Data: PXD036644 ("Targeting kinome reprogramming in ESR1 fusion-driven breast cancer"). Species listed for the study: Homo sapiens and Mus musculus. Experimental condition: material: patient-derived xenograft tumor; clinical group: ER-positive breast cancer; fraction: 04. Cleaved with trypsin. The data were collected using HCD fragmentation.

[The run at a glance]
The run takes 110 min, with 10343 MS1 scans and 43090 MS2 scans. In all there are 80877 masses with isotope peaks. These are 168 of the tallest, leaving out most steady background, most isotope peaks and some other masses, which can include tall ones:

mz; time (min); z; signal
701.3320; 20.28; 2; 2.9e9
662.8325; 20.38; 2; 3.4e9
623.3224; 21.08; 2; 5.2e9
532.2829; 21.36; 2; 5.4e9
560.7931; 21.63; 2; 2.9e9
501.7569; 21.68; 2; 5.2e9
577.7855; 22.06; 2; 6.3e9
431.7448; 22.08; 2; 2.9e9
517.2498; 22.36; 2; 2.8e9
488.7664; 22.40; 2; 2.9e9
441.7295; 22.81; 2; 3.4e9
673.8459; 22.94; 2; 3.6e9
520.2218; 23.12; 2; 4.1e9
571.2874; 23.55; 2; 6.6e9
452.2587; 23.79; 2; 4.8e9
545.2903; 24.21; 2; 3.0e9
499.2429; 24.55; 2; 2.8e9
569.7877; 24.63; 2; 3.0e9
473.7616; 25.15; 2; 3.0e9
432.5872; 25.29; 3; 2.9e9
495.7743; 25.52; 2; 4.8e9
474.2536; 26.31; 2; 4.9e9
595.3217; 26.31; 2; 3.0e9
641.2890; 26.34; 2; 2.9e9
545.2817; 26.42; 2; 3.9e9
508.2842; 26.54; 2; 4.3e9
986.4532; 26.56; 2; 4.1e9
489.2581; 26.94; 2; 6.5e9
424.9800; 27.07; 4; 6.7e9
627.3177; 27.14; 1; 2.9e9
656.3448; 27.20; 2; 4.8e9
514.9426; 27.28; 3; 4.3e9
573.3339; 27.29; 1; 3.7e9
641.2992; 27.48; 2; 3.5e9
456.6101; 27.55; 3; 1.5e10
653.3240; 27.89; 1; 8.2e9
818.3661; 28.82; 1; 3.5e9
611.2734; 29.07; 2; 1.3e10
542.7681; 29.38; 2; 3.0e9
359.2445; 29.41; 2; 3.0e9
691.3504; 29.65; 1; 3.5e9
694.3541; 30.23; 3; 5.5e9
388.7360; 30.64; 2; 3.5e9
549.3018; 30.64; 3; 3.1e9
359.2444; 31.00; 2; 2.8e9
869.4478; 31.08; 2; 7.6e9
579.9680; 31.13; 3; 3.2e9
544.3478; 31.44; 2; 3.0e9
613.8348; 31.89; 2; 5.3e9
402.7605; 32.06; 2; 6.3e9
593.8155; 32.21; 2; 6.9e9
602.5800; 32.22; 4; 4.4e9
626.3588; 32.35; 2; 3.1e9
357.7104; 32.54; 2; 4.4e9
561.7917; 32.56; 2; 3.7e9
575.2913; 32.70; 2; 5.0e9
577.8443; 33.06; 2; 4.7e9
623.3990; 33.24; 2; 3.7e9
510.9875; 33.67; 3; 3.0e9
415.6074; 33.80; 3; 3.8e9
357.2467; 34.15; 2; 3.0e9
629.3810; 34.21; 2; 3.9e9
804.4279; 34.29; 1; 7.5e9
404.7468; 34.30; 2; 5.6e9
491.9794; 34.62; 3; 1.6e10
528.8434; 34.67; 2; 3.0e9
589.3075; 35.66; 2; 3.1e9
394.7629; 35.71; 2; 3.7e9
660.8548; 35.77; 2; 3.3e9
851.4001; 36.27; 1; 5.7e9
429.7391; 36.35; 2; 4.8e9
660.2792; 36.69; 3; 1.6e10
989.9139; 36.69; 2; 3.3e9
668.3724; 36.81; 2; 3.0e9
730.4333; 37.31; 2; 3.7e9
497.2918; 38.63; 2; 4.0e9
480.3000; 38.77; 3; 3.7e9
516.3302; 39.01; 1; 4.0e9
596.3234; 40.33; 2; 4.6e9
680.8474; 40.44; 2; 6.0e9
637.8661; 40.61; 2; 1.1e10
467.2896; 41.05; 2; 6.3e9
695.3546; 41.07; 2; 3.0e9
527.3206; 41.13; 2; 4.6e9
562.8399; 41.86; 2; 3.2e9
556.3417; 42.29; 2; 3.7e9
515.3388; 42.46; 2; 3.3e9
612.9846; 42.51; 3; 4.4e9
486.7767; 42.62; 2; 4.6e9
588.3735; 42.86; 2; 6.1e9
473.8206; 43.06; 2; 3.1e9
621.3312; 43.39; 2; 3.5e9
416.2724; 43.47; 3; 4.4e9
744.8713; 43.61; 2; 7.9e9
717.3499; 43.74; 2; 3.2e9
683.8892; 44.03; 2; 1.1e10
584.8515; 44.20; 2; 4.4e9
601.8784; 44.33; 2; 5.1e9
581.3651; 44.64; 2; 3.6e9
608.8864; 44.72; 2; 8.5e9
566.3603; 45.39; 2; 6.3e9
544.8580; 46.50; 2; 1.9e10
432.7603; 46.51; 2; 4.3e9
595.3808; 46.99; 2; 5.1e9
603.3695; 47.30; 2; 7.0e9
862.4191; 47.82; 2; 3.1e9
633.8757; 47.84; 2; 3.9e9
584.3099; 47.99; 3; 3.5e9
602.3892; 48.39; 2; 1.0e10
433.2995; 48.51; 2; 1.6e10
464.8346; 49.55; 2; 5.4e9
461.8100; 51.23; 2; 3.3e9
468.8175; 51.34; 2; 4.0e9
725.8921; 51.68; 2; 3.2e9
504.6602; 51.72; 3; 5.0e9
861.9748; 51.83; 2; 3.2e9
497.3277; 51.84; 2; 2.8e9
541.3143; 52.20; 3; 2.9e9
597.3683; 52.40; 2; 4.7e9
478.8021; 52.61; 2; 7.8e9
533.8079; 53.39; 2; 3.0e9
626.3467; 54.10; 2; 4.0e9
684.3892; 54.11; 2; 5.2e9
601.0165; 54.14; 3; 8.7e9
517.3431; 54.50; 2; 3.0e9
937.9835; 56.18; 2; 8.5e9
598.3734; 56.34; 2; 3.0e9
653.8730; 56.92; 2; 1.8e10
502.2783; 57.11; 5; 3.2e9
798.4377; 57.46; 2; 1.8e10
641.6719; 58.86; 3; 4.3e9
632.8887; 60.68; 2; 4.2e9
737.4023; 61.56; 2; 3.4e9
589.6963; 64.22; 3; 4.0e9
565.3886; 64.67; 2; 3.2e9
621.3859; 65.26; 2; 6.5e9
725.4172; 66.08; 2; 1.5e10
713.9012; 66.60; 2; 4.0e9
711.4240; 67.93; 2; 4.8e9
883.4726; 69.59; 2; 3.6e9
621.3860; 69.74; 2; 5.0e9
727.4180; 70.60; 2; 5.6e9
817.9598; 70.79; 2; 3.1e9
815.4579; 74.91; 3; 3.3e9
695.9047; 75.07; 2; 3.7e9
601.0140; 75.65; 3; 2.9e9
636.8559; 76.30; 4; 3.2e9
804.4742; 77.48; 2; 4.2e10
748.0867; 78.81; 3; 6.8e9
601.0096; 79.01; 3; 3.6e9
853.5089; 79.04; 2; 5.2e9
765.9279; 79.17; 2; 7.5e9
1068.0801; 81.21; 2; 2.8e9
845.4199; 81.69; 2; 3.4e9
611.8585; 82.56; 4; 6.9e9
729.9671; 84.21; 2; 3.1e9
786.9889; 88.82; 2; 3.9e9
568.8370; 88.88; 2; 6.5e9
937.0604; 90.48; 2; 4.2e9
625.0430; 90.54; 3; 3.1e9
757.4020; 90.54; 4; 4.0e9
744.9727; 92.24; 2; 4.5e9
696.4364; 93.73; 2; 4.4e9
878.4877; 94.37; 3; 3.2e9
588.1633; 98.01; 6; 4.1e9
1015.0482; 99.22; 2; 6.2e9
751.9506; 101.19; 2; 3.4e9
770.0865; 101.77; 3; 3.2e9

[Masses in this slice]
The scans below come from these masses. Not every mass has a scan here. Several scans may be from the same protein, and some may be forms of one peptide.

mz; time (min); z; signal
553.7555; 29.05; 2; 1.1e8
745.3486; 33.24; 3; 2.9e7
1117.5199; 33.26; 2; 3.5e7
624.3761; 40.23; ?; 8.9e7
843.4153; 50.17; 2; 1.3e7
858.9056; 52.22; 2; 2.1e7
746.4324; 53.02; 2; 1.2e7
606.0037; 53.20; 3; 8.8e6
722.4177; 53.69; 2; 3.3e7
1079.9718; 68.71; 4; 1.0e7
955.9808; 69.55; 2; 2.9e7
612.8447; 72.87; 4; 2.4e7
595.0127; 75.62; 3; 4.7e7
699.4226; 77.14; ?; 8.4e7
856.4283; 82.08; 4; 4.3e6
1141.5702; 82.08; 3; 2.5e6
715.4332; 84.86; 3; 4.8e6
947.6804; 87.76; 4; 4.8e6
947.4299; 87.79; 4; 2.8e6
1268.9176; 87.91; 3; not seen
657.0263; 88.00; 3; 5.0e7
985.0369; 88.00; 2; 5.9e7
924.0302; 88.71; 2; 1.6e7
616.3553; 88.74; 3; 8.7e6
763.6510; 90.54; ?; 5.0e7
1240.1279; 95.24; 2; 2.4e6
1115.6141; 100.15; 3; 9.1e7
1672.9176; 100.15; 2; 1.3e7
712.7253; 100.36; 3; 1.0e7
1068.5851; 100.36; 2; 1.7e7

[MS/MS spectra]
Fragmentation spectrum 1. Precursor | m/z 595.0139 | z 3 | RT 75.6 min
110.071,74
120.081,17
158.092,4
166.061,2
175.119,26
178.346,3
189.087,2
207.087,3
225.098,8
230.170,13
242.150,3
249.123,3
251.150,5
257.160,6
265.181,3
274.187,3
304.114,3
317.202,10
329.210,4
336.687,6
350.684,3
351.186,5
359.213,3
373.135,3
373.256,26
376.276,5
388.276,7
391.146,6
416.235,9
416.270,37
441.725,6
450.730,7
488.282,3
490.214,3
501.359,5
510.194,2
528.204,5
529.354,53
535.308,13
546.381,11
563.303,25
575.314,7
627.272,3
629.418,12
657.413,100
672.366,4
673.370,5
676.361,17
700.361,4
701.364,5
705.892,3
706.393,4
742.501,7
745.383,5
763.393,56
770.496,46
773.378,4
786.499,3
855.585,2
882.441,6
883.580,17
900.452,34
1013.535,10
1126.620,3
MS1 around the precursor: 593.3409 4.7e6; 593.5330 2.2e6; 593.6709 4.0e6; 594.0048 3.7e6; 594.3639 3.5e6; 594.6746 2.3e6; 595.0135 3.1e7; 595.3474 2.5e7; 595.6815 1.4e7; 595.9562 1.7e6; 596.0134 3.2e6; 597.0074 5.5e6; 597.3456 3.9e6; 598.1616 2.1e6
Candidate: [TMT6plex]-SVLQLLHSTSDVVR
How sure: almost certain, 99%
Source protein: LisH domain-containing protein ARMC9 (ARMC9, Q7Z3E5, Homo sapiens)
Peak identities:
- 110.071: imm. H
- 158.092: y1-NH3
- 175.119: y1
- 189.087: internal ST
- 207.087: internal HS-H2O
- 225.098: internal HS
- 230.170: cleaved tag
- 242.150: internal LQ
- 251.150: internal LH
- 257.160: y2-NH3
- 274.187: y2
- 304.114: internal TSD
- 317.202: b1
- 373.256: y3
- 388.276: a2
- 391.146: internal STSD
- 416.270: b2
- 441.725: y8-H2O++
- 450.730: y8++
- 488.282: y4
- 501.359: a3
- 529.354: b3
- 575.314: y5
- 629.418: a4
- 657.413: b4
- 676.361: y6
- 705.892: b11++
- 706.393: b11++ 13C
- 742.501: a5
- 745.383: y7-H2O
- 763.393: y7
- 770.496: b5
- 855.585: a6
- 882.441: y8-H2O
- 883.580: b6
- 900.452: y8
- 1013.535: y9
- 1126.620: y10

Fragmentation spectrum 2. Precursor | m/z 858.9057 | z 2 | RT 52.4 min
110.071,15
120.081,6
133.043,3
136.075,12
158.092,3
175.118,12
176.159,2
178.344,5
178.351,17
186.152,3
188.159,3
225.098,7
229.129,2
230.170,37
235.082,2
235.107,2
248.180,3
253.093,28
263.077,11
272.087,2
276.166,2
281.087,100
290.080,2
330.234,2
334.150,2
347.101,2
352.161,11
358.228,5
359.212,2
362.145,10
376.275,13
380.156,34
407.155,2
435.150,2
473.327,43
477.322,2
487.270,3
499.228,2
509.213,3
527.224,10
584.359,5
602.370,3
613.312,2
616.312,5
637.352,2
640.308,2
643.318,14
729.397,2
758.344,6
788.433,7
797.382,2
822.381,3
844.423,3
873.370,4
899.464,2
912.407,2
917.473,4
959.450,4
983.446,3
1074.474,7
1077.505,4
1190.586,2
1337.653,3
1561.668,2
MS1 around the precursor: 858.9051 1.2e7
Candidate: [TMT6plex]-QEELDDDFSYAR
How sure: highly likely, 90%
Source protein: Gamma-tubulin complex component 6 (TUBGCP6, Q96RT7, Homo sapiens)
Peak identities:
- 120.081: imm. F
- 136.075: imm. Y
- 158.092: y1-NH3
- 175.118: y1
- 229.129: y2-NH3
- 230.170: cleaved tag
- 330.234: a1
- 358.228: b1
- 487.270: b2
- 616.312: b3
- 643.318: y5
- 729.397: b4
- 758.344: y6
- 844.423: b5
- 873.370: y7
- 959.450: b6
- 1074.474: b7

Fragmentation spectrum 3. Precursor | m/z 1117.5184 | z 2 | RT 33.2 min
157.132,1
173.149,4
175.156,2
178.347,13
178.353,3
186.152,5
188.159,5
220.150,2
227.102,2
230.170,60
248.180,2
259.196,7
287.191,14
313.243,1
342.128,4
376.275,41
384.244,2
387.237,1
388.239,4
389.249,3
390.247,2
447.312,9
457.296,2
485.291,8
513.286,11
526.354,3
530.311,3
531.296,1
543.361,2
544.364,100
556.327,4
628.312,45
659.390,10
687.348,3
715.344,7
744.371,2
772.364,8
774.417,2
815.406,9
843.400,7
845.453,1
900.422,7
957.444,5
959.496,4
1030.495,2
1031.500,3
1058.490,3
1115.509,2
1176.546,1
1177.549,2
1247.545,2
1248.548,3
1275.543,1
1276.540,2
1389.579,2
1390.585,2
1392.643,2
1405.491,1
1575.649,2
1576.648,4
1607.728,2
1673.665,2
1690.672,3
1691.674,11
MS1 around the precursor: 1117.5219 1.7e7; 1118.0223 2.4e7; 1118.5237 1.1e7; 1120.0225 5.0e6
Candidate: [TMT6plex]-GPEDSGAGGTGC[Carbamidomethyl]GGADDPAK[TMT6plex]
How sure: almost certain, 99%
Source protein: Pituitary homeobox 1 (PITX1, P78337, Homo sapiens)
Peak identities:
- 227.102: internal PE
- 230.170: cleaved tag
- 259.196: a1
- 287.191: b1
- 342.128: internal PED
- 376.275: y1
- 384.244: b2
- 447.312: y2
- 485.291: a3
- 513.286: b3
- 526.354: y3-H2O
- 544.364: y3
- 628.312: b4
- 659.390: y4
- 687.348: a5
- 715.344: b5
- 744.371: a6
- 772.364: b6
- 774.417: y5
- 815.406: a7
- 843.400: b7
- 845.453: y6
- 900.422: b8
- 957.444: b9
- 959.496: y8
- 1030.495: a10
- 1058.490: b10
- 1115.509: b11
- 1176.546: y10
- 1177.549: y10 13C
- 1247.545: a12
- 1248.548: a12 13C
- 1275.543: b12
- 1389.579: b14
- 1390.585: b14 13C
- 1575.649: b16
- 1690.672: b17

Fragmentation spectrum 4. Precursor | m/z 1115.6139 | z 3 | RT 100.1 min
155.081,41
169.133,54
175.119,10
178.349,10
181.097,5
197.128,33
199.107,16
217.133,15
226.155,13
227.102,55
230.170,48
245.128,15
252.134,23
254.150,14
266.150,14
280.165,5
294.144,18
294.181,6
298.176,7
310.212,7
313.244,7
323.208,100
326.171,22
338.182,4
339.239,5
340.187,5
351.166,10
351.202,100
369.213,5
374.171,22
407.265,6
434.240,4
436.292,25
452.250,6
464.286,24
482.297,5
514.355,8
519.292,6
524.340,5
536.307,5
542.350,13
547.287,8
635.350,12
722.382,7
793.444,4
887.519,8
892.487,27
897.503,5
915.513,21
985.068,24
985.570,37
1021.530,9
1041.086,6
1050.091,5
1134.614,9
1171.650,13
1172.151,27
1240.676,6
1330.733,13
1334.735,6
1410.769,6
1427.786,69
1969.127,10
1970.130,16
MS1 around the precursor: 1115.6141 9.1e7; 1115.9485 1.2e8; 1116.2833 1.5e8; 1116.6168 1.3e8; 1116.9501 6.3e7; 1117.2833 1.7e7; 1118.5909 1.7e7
Candidate: [Acetyl]-ATPGPVIPEVPFEPSK[TMT6plex]PPVIEGLSPTVYR
How sure: highly likely, 90%
Source protein: HIG1 domain family member 2A, mitochondrial (HIGD2A, Q9BW72, Homo sapiens)
Peak identities:
- 175.119: y1
- 230.170: cleaved tag
- 252.134: internal PGP
- 254.150: internal GPV
- 280.165: internal LSP-H2O
- 294.144: b3-H2O
- 294.181: internal PPV
- 298.176: internal LSP
- 310.212: internal PVI
- 326.171: internal PEV
- 338.182: y2
- 340.187: internal IPE
- 351.166: b4-H2O
- 351.202: internal PGPV
- 374.171: internal PFE
- 407.265: internal PVIP
- 464.286: internal PGPVI
- 524.340: internal PSK[TMT6plex]-H2O
- 536.307: internal PVIPE
- 542.350: internal PSK[TMT6plex]
- 547.287: b6-H2O
- 635.350: y5
- 722.382: y6
- 892.487: y8
- 915.513: internal PFEPSK[TMT6plex]
- 985.068: y16++
- 985.570: y16++ 13C
- 1021.530: y9
- 1134.614: y10
- 1171.650: y19++
- 1172.151: y19++ 13C
- 1330.733: y12
- 1410.769: y13-NH3
- 1427.786: y13
- 1969.127: y16
- 1970.130: y16 13C

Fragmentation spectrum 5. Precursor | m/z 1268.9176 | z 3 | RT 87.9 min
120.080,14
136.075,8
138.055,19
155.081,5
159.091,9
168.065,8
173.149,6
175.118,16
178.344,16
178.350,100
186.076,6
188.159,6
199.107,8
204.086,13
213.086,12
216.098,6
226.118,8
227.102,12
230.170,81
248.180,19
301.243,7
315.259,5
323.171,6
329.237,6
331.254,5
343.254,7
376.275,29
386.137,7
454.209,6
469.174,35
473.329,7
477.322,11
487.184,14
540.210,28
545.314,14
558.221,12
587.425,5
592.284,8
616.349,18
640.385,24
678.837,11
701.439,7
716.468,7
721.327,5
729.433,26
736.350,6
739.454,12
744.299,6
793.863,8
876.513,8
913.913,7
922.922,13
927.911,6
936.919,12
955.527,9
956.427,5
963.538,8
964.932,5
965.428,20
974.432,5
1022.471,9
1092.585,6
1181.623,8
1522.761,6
Candidate: [TMT6plex]-VTDALPEPEPP[Oxidation]GAMAASEDEEEEEEALEAMQSR selected as M+2
How sure: more likely than not, 65%
Other contenders: [TMT6plex]-VTDALPEPEPPGAM[Oxidation]AASEDEEEEEEALEAMQSR selected as M+2 - less likely, 20%
Source protein: Charged multivesicular body protein 3 (CHMP3, Q9Y3E7, Homo sapiens)
Peak identities, assuming the first:
- 175.118: y1
- 230.170: cleaved tag
- 301.243: a1
- 329.237: b1
- 545.314: b3
- 592.284: y5
- 616.349: b4
- 701.439: a5
- 721.327: y6
- 729.433: b5
- 955.527: b7
- 1181.623: b9

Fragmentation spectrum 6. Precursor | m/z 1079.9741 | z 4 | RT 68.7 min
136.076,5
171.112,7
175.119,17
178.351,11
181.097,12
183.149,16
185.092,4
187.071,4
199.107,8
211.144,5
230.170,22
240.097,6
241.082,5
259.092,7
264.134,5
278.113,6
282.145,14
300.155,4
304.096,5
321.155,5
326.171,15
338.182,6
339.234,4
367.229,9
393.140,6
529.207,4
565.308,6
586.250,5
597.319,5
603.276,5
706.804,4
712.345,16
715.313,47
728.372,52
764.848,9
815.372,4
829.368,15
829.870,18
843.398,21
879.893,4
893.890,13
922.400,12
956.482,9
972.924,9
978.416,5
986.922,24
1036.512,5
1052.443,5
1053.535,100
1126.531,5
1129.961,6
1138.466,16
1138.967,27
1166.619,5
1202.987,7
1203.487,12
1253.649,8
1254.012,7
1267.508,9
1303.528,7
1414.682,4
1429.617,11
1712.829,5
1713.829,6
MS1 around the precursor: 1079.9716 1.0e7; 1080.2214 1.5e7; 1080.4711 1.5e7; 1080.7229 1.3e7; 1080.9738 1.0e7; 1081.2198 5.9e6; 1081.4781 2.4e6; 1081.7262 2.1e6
Candidate: [TMT6plex]-HTEDREEGMDVEEGEMGDEEAPTTC[Carbamidomethyl]SIPIDYNLYR
How sure: almost certain, 99%
Source protein: THO complex subunit 1 (THOC1, Q96FV9, Homo sapiens)
Peak identities:
- 136.076: imm. Y
- 171.112: internal PT-CO
- 175.119: y1
- 181.097: internal PT-H2O
- 183.149: internal IP-CO
- 187.071: internal EG
- 199.107: internal PT
- 211.144: internal IP
- 230.170: cleaved tag
- 241.082: internal EE-H2O
- 259.092: internal EE
- 278.113: internal YN
- 282.145: internal PTT-H2O
- 300.155: internal PTT
- 304.096: internal GMD
- 321.155: y2-NH3
- 326.171: internal PID
- 338.182: y2
- 339.234: a1
- 367.229: b1
- 393.140: internal DYN
- 565.308: y4
- 597.319: b3
- 603.276: internal PIDYN
- 706.804: b10-NH3++
- 712.345: b4
- 715.313: b10++
- 728.372: y5
- 764.848: b11++
- 829.368: b12++
- 829.870: b12++ 13C
- 843.398: y6
- 893.890: b13++
- 922.400: b14++
- 956.482: y7
- 978.416: b15-NH3++
- 986.922: b15++
- 1036.512: y8-NH3
- 1052.443: b16++
- 1053.535: y8
- 1126.531: b7
- 1129.961: b18-NH3++
- 1138.466: b18++
- 1138.967: b18++ 13C
- 1166.619: y9
- 1202.987: b19++
- 1203.487: b19++ 13C
- 1253.649: y10
- 1267.508: b20++
- 1429.617: b10
- 1712.829: y14
- 1713.829: y14 13C

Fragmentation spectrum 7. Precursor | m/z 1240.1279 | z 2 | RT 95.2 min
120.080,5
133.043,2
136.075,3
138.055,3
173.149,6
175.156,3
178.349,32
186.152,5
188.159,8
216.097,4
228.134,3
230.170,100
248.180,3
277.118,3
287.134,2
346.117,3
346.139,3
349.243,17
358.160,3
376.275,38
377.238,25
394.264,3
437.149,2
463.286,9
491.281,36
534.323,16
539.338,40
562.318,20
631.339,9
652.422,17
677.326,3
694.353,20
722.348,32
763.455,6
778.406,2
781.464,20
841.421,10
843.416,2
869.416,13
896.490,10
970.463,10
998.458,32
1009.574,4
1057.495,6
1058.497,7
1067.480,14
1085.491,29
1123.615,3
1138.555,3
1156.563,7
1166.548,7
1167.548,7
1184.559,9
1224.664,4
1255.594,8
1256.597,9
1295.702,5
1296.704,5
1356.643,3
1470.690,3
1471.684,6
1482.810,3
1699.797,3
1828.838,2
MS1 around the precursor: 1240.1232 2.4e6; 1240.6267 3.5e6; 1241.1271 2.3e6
Candidate: [TMT6plex]-FNAC[Carbamidomethyl]FESVATNIDEIYK[TMT6plex]
How sure: almost certain, 99%
Source protein: Structural maintenance of chromosomes protein 1A (SMC1A, Q14683, Homo sapiens)
Peak identities:
- 120.080: imm. F
- 133.043: imm. C(cam)
- 136.075: imm. Y
- 216.097: internal TN
- 228.134: internal NI
- 230.170: cleaved tag
- 277.118: internal FE
- 287.134: internal ATN
- 346.117: internal NAC[Carbamidomethyl]
- 349.243: a1
- 358.160: internal IDE
- 376.275: y1
- 377.238: b1
- 437.149: internal C[Carbamidomethyl]FE
- 463.286: a2
- 491.281: b2
- 534.323: a3
- 539.338: y2
- 562.318: b3
- 652.422: y3
- 694.353: a4
- 722.348: b4
- 763.455: y4-H2O
- 781.464: y4
- 841.421: a5
- 869.416: b5
- 896.490: y5
- 970.463: a6
- 998.458: b6
- 1009.574: y6
- 1057.495: a7
- 1058.497: a7 13C
- 1067.480: b7-H2O
- 1085.491: b7
- 1123.615: y7
- 1156.563: a8
- 1166.548: b8-H2O
- 1167.548: b8-H2O 13C
- 1184.559: b8
- 1224.664: y8
- 1255.594: b9
- 1256.597: b9 13C
- 1295.702: y9
- 1296.704: y9 13C
- 1356.643: b10
- 1470.690: b11

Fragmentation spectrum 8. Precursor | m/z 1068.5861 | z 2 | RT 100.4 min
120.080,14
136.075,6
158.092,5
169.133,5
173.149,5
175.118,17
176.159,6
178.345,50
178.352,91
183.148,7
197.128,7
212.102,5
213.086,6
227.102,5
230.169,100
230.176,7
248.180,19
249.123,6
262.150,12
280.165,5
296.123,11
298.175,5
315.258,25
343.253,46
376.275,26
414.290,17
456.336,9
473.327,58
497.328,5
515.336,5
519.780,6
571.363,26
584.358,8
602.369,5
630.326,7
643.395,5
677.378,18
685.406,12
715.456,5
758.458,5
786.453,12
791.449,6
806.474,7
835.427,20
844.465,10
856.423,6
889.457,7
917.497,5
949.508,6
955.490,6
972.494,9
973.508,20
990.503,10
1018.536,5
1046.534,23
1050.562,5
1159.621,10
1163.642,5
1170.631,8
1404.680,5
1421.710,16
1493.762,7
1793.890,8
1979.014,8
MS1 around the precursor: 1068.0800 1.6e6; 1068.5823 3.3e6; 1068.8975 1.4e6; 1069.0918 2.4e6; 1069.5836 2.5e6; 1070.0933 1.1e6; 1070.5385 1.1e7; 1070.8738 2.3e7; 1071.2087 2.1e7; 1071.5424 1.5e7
Candidate: [TMT6plex]-LLDNTMEIFDIEPK[TMT6plex]
How sure: almost certain, 99%
Source protein: FERM, ARHGEF and pleckstrin domain-containing protein 2 (FARP2, O94887, Homo sapiens)
Peak identities:
- 120.080: imm. F
- 230.169: cleaved tag
- 315.258: a1
- 343.253: b1
- 376.275: y1
- 456.336: b2
- 473.327: y2
- 571.363: b3
- 584.358: y3-H2O
- 602.369: y3
- 685.406: b4
- 715.456: y4
- 758.458: a5
- 786.453: b5
- 917.497: b6
- 1018.536: a7
- 1046.534: b7
- 1159.621: b8
- 1404.680: b10-NH3
- 1421.710: b10

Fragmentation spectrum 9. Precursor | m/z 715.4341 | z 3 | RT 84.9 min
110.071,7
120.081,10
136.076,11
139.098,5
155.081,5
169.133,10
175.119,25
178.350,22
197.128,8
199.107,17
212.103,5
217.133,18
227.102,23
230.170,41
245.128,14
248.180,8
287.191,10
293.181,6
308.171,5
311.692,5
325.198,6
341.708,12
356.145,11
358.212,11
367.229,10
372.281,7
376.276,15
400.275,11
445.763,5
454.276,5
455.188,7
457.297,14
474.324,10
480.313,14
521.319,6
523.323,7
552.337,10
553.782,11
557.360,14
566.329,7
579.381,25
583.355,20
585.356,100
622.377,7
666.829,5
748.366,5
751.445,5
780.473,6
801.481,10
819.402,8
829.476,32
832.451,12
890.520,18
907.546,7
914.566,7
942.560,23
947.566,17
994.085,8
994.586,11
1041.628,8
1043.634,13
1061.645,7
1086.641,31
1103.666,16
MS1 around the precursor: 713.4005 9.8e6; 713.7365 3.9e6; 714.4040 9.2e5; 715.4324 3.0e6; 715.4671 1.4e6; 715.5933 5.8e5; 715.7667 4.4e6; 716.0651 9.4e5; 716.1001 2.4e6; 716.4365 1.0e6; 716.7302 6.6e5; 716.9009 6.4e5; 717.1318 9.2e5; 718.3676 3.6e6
Candidate: [TMT6plex]-GLGQPFLVPVPARPPLTR
How sure: almost certain, 99%
Source protein: Probable inactive tRNA-specific adenosine deaminase-like protein 3 (ADAT3, Q96EY9, Homo sapiens)
Peak identities:
- 120.081: imm. F
- 169.133: internal VP-CO
- 175.119: y1
- 197.128: internal VP
- 217.133: internal PF-CO
- 230.170: cleaved tag
- 245.128: internal PF
- 287.191: b1
- 325.198: internal PAR
- 358.212: internal PFL
- 372.281: a2
- 400.275: b2
- 445.763: y8-NH3++
- 454.276: y8++
- 457.297: b3
- 521.319: internal PVPAR
- 552.337: y10++
- 557.360: a4
- 566.329: y5-NH3
- 583.355: y5
- 585.356: b4
- 780.473: y14++
- 801.481: a6
- 829.476: b6
- 890.520: y8-NH3
- 907.546: y8
- 914.566: a7
- 942.560: b7
- 1041.628: b8
- 1086.641: y10-NH3
- 1103.666: y10

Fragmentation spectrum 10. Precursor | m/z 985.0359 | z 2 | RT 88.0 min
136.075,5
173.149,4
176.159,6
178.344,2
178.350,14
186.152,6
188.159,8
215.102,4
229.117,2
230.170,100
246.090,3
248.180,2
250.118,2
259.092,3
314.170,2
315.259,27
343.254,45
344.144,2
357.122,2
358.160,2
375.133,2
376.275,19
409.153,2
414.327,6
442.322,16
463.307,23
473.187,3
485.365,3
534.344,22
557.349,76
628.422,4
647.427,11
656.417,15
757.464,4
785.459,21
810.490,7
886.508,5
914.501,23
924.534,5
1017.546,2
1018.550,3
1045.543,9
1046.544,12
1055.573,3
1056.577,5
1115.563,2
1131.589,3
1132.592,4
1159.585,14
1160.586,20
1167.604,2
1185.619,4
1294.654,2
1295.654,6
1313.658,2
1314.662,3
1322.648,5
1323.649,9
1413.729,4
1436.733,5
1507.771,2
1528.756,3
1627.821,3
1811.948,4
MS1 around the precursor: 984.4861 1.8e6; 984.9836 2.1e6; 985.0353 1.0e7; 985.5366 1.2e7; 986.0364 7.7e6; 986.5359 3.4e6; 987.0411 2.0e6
Candidate: [TMT6plex]-LVDVEEMNYLASK[TMT6plex]
How sure: almost certain, 99%
Source protein: Long-chain-fatty-acid--CoA ligase 1 (Acsl1, P41216, Mus musculus)
Peak identities:
- 136.075: imm. Y
- 215.102: internal VD
- 229.117: internal VE
- 230.170: cleaved tag
- 246.090: internal MN
- 259.092: internal EE
- 314.170: internal VDV
- 315.259: a1
- 343.254: b1
- 344.144: internal DVE
- 357.122: internal EMN-H2O
- 358.160: internal VEE
- 375.133: internal EMN
- 376.275: y1
- 409.153: internal MNY
- 414.327: a2
- 442.322: b2
- 463.307: y2
- 473.187: internal DVEE
- 534.344: y3
- 557.349: b3
- 628.422: a4
- 647.427: y4
- 656.417: b4
- 757.464: a5
- 785.459: b5
- 810.490: y5
- 886.508: a6
- 914.501: b6
- 924.534: y6
- 1017.546: a7
- 1045.543: b7
- 1055.573: y7
- 1131.589: a8
- 1132.592: a8 13C
- 1159.585: b8
- 1294.654: a9
- 1295.654: y9-H2O
- 1313.658: y9
- 1322.648: b9

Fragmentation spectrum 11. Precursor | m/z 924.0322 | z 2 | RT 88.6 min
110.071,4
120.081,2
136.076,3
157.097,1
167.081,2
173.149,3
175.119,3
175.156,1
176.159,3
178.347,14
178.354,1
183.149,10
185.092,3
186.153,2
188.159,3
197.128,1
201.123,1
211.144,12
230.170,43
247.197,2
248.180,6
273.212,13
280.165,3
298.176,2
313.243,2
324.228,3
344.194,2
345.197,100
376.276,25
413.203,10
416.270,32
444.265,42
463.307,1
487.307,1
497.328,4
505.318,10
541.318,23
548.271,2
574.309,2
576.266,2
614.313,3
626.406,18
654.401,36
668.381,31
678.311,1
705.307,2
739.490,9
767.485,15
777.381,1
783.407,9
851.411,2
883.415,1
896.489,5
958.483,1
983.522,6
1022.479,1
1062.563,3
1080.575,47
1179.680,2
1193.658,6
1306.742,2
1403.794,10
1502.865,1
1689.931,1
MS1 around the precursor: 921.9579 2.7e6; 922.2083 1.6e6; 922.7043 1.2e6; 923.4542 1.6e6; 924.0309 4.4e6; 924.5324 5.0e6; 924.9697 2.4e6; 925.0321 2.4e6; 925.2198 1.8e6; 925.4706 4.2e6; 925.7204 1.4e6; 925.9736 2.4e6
Candidate: [TMT6plex]-DVPLLPSLDYEK[TMT6plex]
How sure: almost certain, 99%
Source protein: LisH domain-containing protein ARMC9 (ARMC9, Q7Z3E5, Homo sapiens)
Peak identities:
- 136.076: imm. Y
- 157.097: internal PS-CO
- 167.081: internal PS-H2O
- 183.149: internal PL-CO
- 185.092: internal PS
- 197.128: internal VP
- 201.123: internal SL
- 211.144: internal PL
- 230.170: cleaved tag
- 280.165: internal LPS-H2O
- 298.176: internal LPS
- 324.228: internal PLL
- 345.197: b1
- 376.276: y1
- 413.203: internal PSLD
- 416.270: a2
- 444.265: b2
- 487.307: y2-H2O
- 505.318: y2
- 541.318: b3
- 576.266: internal PSLDY
- 626.406: a4
- 654.401: b4
- 668.381: y3
- 705.307: internal PSLDYE
- 739.490: a5
- 767.485: b5
- 783.407: y4
- 896.489: y5
- 983.522: y6
- 1062.563: y7-H2O
- 1080.575: y7
- 1179.680: b9
- 1193.658: y8
- 1306.742: y9
- 1403.794: y10
- 1502.865: y11

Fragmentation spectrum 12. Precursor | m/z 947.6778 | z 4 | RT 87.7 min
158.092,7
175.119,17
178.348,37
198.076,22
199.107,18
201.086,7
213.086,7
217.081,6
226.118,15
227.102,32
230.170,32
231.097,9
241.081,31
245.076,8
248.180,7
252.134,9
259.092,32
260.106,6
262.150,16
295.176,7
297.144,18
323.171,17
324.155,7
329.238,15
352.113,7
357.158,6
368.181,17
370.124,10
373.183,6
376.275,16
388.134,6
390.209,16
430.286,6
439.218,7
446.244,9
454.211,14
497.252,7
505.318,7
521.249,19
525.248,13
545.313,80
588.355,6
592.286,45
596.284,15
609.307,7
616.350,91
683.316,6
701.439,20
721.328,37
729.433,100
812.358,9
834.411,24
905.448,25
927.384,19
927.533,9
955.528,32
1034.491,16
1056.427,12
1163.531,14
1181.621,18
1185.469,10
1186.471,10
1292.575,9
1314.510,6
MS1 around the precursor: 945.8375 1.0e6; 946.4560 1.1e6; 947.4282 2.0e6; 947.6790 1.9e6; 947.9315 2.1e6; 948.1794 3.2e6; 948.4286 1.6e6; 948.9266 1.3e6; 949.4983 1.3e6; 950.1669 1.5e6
Candidate: [TMT6plex]-VTDALPEPEPPGAMAASEDEEEEEEALEAMQSR selected as M+1
How sure: almost certain, 99%
Source protein: Charged multivesicular body protein 3 (CHMP3, Q9Y3E7, Homo sapiens)
Peak identities:
- 158.092: y1-NH3
- 175.119: y1
- 199.107: internal PE-CO
- 201.086: internal EA
- 217.081: internal TD
- 226.118: internal PGA
- 227.102: internal PE
- 230.170: cleaved tag
- 231.097: internal EE-CO
- 241.081: internal EE-H2O
- 245.076: internal ED
- 252.134: internal PPG
- 259.092: internal EE
- 260.106: internal MQ
- 262.150: y2
- 323.171: internal PPGA
- 324.155: internal PEP
- 329.238: b1
- 357.158: internal PGAM
- 370.124: internal EEE-H2O
- 373.183: y3-NH3
- 388.134: internal EEE
- 390.209: y3
- 430.286: b2
- 454.211: internal PPGAM
- 521.249: y4
- 525.248: internal PPGAMA
- 545.313: b3
- 588.355: a4
- 592.286: y5
- 616.350: b4
- 701.439: a5
- 721.328: y6
- 729.433: b5
- 834.411: y7
- 905.448: y8
- 927.533: a7
- 955.528: b7
- 1034.491: y9
- 1163.531: y10
- 1181.621: b9
- 1292.575: y11

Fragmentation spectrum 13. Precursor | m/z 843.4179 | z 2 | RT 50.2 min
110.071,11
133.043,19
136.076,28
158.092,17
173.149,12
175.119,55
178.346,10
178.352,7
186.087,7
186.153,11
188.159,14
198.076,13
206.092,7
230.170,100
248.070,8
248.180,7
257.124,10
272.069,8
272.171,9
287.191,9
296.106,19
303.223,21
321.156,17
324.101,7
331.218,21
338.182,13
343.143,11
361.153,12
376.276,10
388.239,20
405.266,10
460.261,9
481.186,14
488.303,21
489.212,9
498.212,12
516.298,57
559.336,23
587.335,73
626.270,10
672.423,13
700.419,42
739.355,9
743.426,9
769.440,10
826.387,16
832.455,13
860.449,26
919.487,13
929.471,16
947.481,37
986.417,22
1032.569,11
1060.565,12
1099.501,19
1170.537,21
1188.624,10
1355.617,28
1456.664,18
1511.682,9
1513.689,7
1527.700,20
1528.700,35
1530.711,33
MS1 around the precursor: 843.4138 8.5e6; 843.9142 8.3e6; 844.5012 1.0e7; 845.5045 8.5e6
Candidate: [TMT6plex]-TGQALC[Carbamidomethyl]SLQC[Carbamidomethyl]YR
How sure: almost certain, 99%
Source protein: INO80 complex subunit B (INO80B, Q9C086, Homo sapiens)
Peak identities:
- 133.043: imm. C(cam)
- 136.076: imm. Y
- 158.092: y1-NH3
- 175.119: y1
- 186.087: internal GQ
- 230.170: cleaved tag
- 248.070: internal C[Carbamidomethyl]S
- 257.124: internal GQA
- 296.106: internal C[Carbamidomethyl]Y-CO
- 303.223: a1
- 321.156: y2-NH3
- 324.101: internal C[Carbamidomethyl]Y
- 331.218: b1
- 338.182: y2
- 343.143: internal LC[Carbamidomethyl]S-H2O
- 361.153: internal LC[Carbamidomethyl]S
- 388.239: b2
- 481.186: y3-NH3
- 488.303: a3
- 489.212: internal C[Carbamidomethyl]SLQ
- 498.212: y3
- 516.298: b3
- 559.336: a4
- 587.335: b4
- 626.270: y4
- 672.423: a5
- 700.419: b5
- 739.355: y5
- 826.387: y6
- 832.455: a6
- 860.449: b6
- 919.487: a7
- 929.471: b7-H2O
- 947.481: b7
- 986.417: y7
- 1032.569: a8
- 1060.565: b8
- 1099.501: y8
- 1170.537: y9
- 1188.624: b9
- 1355.617: y11

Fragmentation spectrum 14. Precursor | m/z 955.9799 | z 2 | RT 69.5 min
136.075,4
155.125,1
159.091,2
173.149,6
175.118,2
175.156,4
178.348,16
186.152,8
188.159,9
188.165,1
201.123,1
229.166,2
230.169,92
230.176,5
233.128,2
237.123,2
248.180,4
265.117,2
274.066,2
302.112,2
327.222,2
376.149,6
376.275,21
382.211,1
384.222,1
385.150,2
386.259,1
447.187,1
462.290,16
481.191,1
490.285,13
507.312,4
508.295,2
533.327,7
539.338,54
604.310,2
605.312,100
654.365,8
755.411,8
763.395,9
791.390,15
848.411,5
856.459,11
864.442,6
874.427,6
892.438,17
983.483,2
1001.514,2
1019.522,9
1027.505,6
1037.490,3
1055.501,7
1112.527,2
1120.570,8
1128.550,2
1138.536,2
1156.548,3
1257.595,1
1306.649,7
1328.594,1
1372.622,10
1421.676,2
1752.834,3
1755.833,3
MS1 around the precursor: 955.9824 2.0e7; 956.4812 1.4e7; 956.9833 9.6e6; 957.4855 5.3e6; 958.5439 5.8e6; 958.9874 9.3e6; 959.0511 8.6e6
Candidate: [TMT6plex]-PYDWTYTTDYK[TMT6plex]
How sure: almost certain, 99%
Source protein: TIP41-like protein (TIPRL, O75663, Homo sapiens)
Peak identities:
- 136.075: imm. Y
- 159.091: imm. W
- 230.169: cleaved tag
- 237.123: internal TY-CO
- 265.117: internal TY
- 302.112: internal DW
- 327.222: b1
- 376.275: y1
- 462.290: a2
- 481.191: internal YTTD
- 490.285: b2
- 539.338: y2
- 605.312: b3
- 654.365: y3
- 755.411: y4
- 763.395: a4
- 791.390: b4
- 856.459: y5
- 864.442: a5
- 874.427: b5-H2O
- 892.438: b5
- 1001.514: y6-H2O
- 1019.522: y6
- 1027.505: a6
- 1037.490: b6-H2O
- 1055.501: b6
- 1120.570: y7
- 1128.550: a7
- 1138.536: b7-H2O
- 1156.548: b7
- 1257.595: b8
- 1306.649: y8
- 1372.622: b9
- 1421.676: y9

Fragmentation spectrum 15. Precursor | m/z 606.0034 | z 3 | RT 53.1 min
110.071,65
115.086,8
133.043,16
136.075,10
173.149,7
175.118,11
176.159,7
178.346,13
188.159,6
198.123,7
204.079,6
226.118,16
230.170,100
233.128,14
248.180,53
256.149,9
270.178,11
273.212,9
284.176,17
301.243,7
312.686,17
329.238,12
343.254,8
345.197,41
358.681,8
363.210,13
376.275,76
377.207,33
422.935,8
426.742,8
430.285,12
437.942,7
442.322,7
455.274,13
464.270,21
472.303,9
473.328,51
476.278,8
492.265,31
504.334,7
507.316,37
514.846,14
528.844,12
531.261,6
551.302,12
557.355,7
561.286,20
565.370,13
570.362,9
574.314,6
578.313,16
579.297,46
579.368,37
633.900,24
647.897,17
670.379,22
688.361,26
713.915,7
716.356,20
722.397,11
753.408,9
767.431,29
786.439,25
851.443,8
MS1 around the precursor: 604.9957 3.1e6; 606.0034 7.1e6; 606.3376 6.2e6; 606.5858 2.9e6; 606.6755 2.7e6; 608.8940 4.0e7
Candidate: [TMT6plex]-ISHGEVLEW[Dioxidation]QK[TMT6plex]
How sure: highly likely, 90%
Source protein: Serrate RNA effector molecule homolog (SRRT, Q9BXP5, Homo sapiens)
Peak identities:
- 110.071: imm. H
- 230.170: cleaved tag
- 284.176: b3++
- 312.686: b4++
- 343.254: b1
- 376.275: y1
- 377.207: b5++
- 426.742: b6++
- 430.285: b2
- 504.334: y2
- 722.397: y3
- 753.408: b5
- 851.443: y4

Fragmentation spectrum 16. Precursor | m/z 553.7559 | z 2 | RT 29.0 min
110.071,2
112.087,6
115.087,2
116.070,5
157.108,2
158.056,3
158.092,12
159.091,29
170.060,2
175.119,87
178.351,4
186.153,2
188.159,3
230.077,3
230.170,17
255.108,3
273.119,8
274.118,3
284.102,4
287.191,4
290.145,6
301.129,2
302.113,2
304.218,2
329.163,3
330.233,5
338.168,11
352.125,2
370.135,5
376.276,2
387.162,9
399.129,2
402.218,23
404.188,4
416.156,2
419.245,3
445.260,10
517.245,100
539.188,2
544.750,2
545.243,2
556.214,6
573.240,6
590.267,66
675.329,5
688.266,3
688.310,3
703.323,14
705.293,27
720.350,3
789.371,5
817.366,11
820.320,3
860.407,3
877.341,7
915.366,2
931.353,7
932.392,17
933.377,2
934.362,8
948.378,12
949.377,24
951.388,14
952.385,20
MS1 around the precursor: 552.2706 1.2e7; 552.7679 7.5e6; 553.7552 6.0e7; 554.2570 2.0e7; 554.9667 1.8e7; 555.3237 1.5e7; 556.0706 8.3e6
Candidate: [TMT6plex]-GDDWNDR
How sure: almost certain, 99%
Source protein: Serrate RNA effector molecule homolog (SRRT, Q9BXP5, Homo sapiens)
Peak identities:
- 112.087: imm. R-NH3
- 157.108: y1-H2O
- 158.092: y1-NH3
- 159.091: imm. W
- 175.119: y1
- 230.077: internal ND
- 230.170: cleaved tag
- 273.119: y2-NH3
- 274.118: internal DW-CO
- 287.191: b1
- 290.145: y2
- 301.129: internal WN
- 302.113: internal DW
- 387.162: y3-NH3
- 402.218: b2
- 404.188: y3
- 416.156: internal DWN
- 517.245: b3
- 544.750: prec-H2O++
- 545.243: prec-NH3++
- 573.240: y4-NH3
- 590.267: y4
- 675.329: a4
- 688.266: y5-NH3
- 703.323: b4
- 705.293: y5
- 789.371: a5
- 817.366: b5
- 820.320: y6
- 915.366: b6-NH3
- 932.392: b6

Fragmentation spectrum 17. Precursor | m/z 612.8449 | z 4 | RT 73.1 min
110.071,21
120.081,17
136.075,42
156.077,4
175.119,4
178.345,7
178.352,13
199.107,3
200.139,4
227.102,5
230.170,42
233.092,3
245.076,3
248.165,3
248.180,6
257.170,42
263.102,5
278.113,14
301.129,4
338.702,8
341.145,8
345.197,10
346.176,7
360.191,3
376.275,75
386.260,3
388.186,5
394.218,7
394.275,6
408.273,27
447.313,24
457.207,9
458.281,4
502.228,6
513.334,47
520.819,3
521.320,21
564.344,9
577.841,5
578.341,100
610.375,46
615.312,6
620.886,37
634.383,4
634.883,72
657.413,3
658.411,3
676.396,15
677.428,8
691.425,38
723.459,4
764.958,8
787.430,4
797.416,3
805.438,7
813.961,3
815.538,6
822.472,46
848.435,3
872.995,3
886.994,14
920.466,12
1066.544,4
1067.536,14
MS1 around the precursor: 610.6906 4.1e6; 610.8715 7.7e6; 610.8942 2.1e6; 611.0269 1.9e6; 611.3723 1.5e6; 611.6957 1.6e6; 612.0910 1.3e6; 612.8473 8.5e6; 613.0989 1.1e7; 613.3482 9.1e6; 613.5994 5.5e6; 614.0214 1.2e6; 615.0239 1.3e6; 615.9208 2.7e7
Candidate: [TMT6plex]-DLK[TMT6plex]PENLLFDEYHK[TMT6plex]
How sure: almost certain, 99%
Source protein: Maternal embryonic leucine zipper kinase (MELK, Q14680, Homo sapiens)
Peak identities:
- 110.071: imm. H
- 120.081: imm. F
- 136.075: imm. Y
- 199.107: internal PE-CO
- 227.102: internal PE
- 230.170: cleaved tag
- 245.076: internal DE
- 257.170: y2++
- 263.102: internal FD
- 301.129: internal YH
- 338.702: y3++
- 341.145: internal PEN
- 345.197: b1
- 376.275: y1
- 408.273: b3++
- 458.281: b2
- 513.334: y2
- 521.320: b5++
- 578.341: b6++
- 634.883: b7++
- 676.396: y3
- 691.425: b8++
- 764.958: b9++
- 787.430: y4-H2O
- 805.438: y4
- 813.961: b10-NH3++
- 815.538: b3
- 822.472: b10++
- 886.994: b11++
- 920.466: y5
- 1067.536: y6

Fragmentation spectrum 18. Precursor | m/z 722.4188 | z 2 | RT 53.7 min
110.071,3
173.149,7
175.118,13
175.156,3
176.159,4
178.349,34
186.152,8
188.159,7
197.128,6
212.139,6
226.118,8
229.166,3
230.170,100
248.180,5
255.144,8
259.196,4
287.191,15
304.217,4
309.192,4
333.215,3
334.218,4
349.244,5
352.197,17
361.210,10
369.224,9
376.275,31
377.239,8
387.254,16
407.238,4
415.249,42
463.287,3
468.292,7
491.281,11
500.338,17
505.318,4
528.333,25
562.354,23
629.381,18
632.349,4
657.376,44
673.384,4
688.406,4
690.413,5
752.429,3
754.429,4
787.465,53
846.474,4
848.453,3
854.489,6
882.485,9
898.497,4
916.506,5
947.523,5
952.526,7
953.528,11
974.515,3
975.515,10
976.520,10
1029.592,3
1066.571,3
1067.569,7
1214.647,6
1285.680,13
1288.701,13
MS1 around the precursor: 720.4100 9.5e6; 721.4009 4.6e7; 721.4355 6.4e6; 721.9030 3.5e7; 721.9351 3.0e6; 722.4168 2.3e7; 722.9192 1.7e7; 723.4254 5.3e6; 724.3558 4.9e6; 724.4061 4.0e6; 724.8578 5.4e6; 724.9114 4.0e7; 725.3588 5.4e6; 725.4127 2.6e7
Candidate: [TMT6plex]-GQLEPQWK[TMT6plex]
How sure: almost certain, 99%
Source protein: Polyamine deacetylase HDAC10 (HDAC10, Q969S8, Homo sapiens)
Peak identities:
- 226.118: internal PQ
- 230.170: cleaved tag
- 259.196: a1
- 287.191: b1
- 376.275: y1
- 387.254: a2
- 415.249: b2
- 500.338: a3
- 528.333: b3
- 562.354: y2
- 629.381: a4
- 657.376: b4
- 673.384: y3-NH3
- 690.413: y3
- 754.429: b5
- 787.465: y4
- 854.489: a6
- 882.485: b6
- 898.497: y5-H2O
- 916.506: y5
- 1029.592: y6

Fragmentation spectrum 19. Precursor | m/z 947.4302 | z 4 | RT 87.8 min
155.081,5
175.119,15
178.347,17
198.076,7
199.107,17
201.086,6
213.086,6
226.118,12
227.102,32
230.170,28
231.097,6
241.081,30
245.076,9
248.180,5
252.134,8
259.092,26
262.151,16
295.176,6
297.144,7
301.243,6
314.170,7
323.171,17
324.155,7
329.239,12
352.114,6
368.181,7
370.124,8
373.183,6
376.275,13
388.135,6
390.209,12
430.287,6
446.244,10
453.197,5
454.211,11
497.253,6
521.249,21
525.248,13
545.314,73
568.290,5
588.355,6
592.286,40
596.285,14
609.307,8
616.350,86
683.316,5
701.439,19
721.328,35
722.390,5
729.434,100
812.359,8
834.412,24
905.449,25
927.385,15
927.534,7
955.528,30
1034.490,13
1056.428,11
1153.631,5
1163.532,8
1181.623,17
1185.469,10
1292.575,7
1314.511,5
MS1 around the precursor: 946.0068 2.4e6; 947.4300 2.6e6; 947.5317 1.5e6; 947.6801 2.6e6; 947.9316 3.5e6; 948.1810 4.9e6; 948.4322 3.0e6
Candidate: [TMT6plex]-VTDALPEPEPPGAMAASEDEEEEEEALEAMQSR
How sure: almost certain, 99%
Source protein: Charged multivesicular body protein 3 (CHMP3, Q9Y3E7, Homo sapiens)
Peak identities:
- 155.081: internal PG
- 175.119: y1
- 199.107: internal PE-CO
- 201.086: internal EA
- 226.118: internal PGA
- 227.102: internal PE
- 230.170: cleaved tag
- 231.097: internal EE-CO
- 241.081: internal EE-H2O
- 245.076: internal ED
- 252.134: internal PPG
- 259.092: internal EE
- 262.151: y2
- 301.243: a1
- 314.170: internal EAL
- 323.171: internal PPGA
- 324.155: internal PEP
- 329.239: b1
- 370.124: internal EEE-H2O
- 373.183: y3-NH3
- 388.135: internal EEE
- 390.209: y3
- 430.287: b2
- 453.197: internal PEPE
- 454.211: internal PPGAM
- 521.249: y4
- 525.248: internal PPGAMA
- 545.314: b3
- 588.355: a4
- 592.286: y5
- 616.350: b4
- 701.439: a5
- 721.328: y6
- 729.434: b5
- 834.412: y7
- 905.449: y8
- 927.534: a7
- 955.528: b7
- 1034.490: y9
- 1153.631: a9
- 1163.532: y10
- 1181.623: b9
- 1292.575: y11

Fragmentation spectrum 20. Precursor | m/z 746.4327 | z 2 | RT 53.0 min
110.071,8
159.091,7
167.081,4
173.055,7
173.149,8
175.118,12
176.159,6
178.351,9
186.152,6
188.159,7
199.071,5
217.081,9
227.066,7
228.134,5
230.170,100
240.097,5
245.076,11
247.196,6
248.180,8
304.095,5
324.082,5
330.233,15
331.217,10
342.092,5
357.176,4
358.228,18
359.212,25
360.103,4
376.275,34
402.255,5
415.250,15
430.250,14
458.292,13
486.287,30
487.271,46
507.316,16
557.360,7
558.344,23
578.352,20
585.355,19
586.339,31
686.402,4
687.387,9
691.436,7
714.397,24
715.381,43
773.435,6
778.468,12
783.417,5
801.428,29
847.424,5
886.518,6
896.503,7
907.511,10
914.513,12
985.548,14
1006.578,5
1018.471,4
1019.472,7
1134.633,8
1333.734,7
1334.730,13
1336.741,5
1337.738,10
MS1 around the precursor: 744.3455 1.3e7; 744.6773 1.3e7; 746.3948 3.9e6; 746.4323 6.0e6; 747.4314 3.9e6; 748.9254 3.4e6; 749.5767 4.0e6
Candidate: [TMT6plex]-QGAVESIAMK[TMT6plex]
How sure: almost certain, 99%
Source protein: Structural maintenance of chromosomes protein 1A (SMC1A, Q14683, Homo sapiens)
Peak identities:
- 228.134: internal GAV
- 230.170: cleaved tag
- 330.233: a1
- 357.176: internal GAVE
- 358.228: b1
- 376.275: y1
- 415.250: b2
- 458.292: a3
- 486.287: b3
- 507.316: y2
- 557.360: a4
- 578.352: y3
- 585.355: b4
- 686.402: a5
- 691.436: y4
- 714.397: b5
- 773.435: a6
- 778.468: y5
- 783.417: b6-H2O
- 801.428: b6
- 886.518: a7
- 896.503: b7-H2O
- 907.511: y6
- 914.513: b7
- 985.548: b8
- 1006.578: y7
- 1134.633: y9

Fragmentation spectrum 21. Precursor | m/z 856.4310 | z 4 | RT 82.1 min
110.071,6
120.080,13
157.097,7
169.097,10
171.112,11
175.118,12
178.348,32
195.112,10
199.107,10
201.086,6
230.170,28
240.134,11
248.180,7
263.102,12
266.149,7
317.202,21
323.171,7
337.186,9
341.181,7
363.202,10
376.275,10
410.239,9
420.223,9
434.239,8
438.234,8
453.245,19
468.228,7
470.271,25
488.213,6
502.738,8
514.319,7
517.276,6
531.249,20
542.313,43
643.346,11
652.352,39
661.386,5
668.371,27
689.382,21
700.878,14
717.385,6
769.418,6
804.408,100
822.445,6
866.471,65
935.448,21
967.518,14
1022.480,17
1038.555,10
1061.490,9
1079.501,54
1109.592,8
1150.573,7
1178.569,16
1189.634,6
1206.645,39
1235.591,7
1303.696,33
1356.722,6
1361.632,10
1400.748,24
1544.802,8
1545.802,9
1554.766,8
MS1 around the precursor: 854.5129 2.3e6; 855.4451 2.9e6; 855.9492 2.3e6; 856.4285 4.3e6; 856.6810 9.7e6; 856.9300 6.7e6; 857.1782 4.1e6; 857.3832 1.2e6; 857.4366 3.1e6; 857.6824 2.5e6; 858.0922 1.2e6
Candidate: [TMT6plex]-SPGAFDMSGVGGSLAESVGSPPPAATPTPTPPTR
How sure: almost certain, 99%
Source protein: Epsin-1 (Epn1, Q80VP1, Mus musculus)
Peak identities:
- 120.080: imm. F
- 157.097: internal GV
- 169.097: internal PA
- 171.112: internal TP-CO
- 175.118: y1
- 195.112: internal PP
- 199.107: internal TP
- 201.086: internal AE
- 230.170: cleaved tag
- 240.134: internal PAA
- 263.102: internal FD
- 266.149: internal PPA
- 317.202: b1
- 337.186: internal PPAA
- 341.181: internal VGSP
- 363.202: internal PPPA
- 434.239: internal PPPAA
- 438.234: internal PPAAT
- 453.245: y4-NH3
- 470.271: y4
- 488.213: internal PGAFD
- 514.319: a4
- 542.313: b4
- 643.346: y13-H2O++
- 652.352: y13++
- 661.386: a5
- 668.371: y6
- 689.382: b5
- 700.878: y14++
- 769.418: y7
- 804.408: b6
- 822.445: y17++
- 866.471: y8
- 935.448: b7
- 967.518: y9
- 1022.480: b8
- 1038.555: y10
- 1061.490: b9-H2O
- 1079.501: b9
- 1109.592: y11
- 1150.573: a10
- 1178.569: b10
- 1206.645: y12
- 1235.591: b11
- 1303.696: y13
- 1361.632: b13-H2O
- 1400.748: y14
- 1544.802: y16
- 1545.802: y16 13C

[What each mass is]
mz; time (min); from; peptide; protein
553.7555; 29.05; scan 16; [TMT6plex]-GDDWNDR; SRRT
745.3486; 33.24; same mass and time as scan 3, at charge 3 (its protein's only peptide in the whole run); [TMT6plex]-GPEDSGAGGTGC[Carbamidomethyl]GGADDPAK[TMT6plex]; PITX1 (rests on one peptide)
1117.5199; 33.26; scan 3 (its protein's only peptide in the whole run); [TMT6plex]-GPEDSGAGGTGC[Carbamidomethyl]GGADDPAK[TMT6plex]; PITX1 (rests on one peptide)
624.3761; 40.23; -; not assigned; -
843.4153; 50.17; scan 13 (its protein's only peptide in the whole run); [TMT6plex]-TGQALC[Carbamidomethyl]SLQC[Carbamidomethyl]YR; INO80B (rests on one peptide)
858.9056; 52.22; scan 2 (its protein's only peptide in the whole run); [TMT6plex]-QEELDDDFSYAR; TUBGCP6 (rests on one peptide)
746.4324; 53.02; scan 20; [TMT6plex]-QGAVESIAMK[TMT6plex]; SMC1A
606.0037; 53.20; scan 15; [TMT6plex]-ISHGEVLEW[Dioxidation]QK[TMT6plex]; SRRT
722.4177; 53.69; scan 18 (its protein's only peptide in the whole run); [TMT6plex]-GQLEPQWK[TMT6plex]; HDAC10 (rests on one peptide)
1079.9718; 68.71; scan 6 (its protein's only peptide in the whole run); [TMT6plex]-HTEDREEGMDVEEGEMGDEEAPTTC[Carbamidomethyl]SIPIDYNLYR; THOC1 (rests on one peptide)
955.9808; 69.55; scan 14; [TMT6plex]-PYDWTYTTDYK[TMT6plex]; TIPRL
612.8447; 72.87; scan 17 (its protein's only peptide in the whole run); [TMT6plex]-DLK[TMT6plex]PENLLFDEYHK[TMT6plex]; MELK (rests on one peptide)
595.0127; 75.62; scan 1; [TMT6plex]-SVLQLLHSTSDVVR; ARMC9
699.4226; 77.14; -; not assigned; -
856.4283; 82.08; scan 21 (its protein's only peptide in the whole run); [TMT6plex]-SPGAFDMSGVGGSLAESVGSPPPAATPTPTPPTR; Epn1 (rests on one peptide)
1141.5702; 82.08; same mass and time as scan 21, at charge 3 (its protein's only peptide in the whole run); [TMT6plex]-SPGAFDMSGVGGSLAESVGSPPPAATPTPTPPTR; Epn1 (rests on one peptide)
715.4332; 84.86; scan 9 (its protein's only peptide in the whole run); [TMT6plex]-GLGQPFLVPVPARPPLTR; ADAT3 (rests on one peptide)
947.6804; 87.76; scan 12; [TMT6plex]-VTDALPEPEPPGAMAASEDEEEEEEALEAMQSR selected as M+1; CHMP3
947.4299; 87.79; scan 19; [TMT6plex]-VTDALPEPEPPGAMAASEDEEEEEEALEAMQSR; CHMP3
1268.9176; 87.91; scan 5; [TMT6plex]-VTDALPEPEPP[Oxidation]GAMAASEDEEEEEEALEAMQSR selected as M+2 (site uncertain); CHMP3
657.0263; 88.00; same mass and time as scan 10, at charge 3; [TMT6plex]-LVDVEEMNYLASK[TMT6plex]; Acsl1
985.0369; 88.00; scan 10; [TMT6plex]-LVDVEEMNYLASK[TMT6plex]; Acsl1
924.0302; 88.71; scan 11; [TMT6plex]-DVPLLPSLDYEK[TMT6plex]; ARMC9
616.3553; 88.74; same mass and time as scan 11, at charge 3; [TMT6plex]-DVPLLPSLDYEK[TMT6plex]; ARMC9
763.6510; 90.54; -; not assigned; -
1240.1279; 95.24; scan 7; [TMT6plex]-FNAC[Carbamidomethyl]FESVATNIDEIYK[TMT6plex]; SMC1A
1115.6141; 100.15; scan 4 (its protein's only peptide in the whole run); [Acetyl]-ATPGPVIPEVPFEPSK[TMT6plex]PPVIEGLSPTVYR; HIGD2A (rests on one peptide)
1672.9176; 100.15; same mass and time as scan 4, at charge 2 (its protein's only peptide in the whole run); [Acetyl]-ATPGPVIPEVPFEPSK[TMT6plex]PPVIEGLSPTVYR; HIGD2A (rests on one peptide)
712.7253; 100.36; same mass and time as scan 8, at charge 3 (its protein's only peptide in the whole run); [TMT6plex]-LLDNTMEIFDIEPK[TMT6plex]; FARP2 (rests on one peptide)
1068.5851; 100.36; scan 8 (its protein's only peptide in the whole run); [TMT6plex]-LLDNTMEIFDIEPK[TMT6plex]; FARP2 (rests on one peptide)

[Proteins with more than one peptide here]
- Scans 1 and 11: 2 peptides of LisH domain-containing protein ARMC9 (ARMC9, Q7Z3E5, Homo sapiens). These scans cover residues 309-320 and 375-388 of its 818 residues.
- Scans 7 and 20: 2 peptides of Structural maintenance of chromosomes protein 1A (SMC1A, Q14683, Homo sapiens). These scans cover residues 137-146 and 1070-1086 of its 1233 residues.
- Scans 15 and 16: 2 peptides of Serrate RNA effector molecule homolog (SRRT, Q9BXP5, Homo sapiens). These scans cover residues 35-41 and 654-664 of its 876 residues.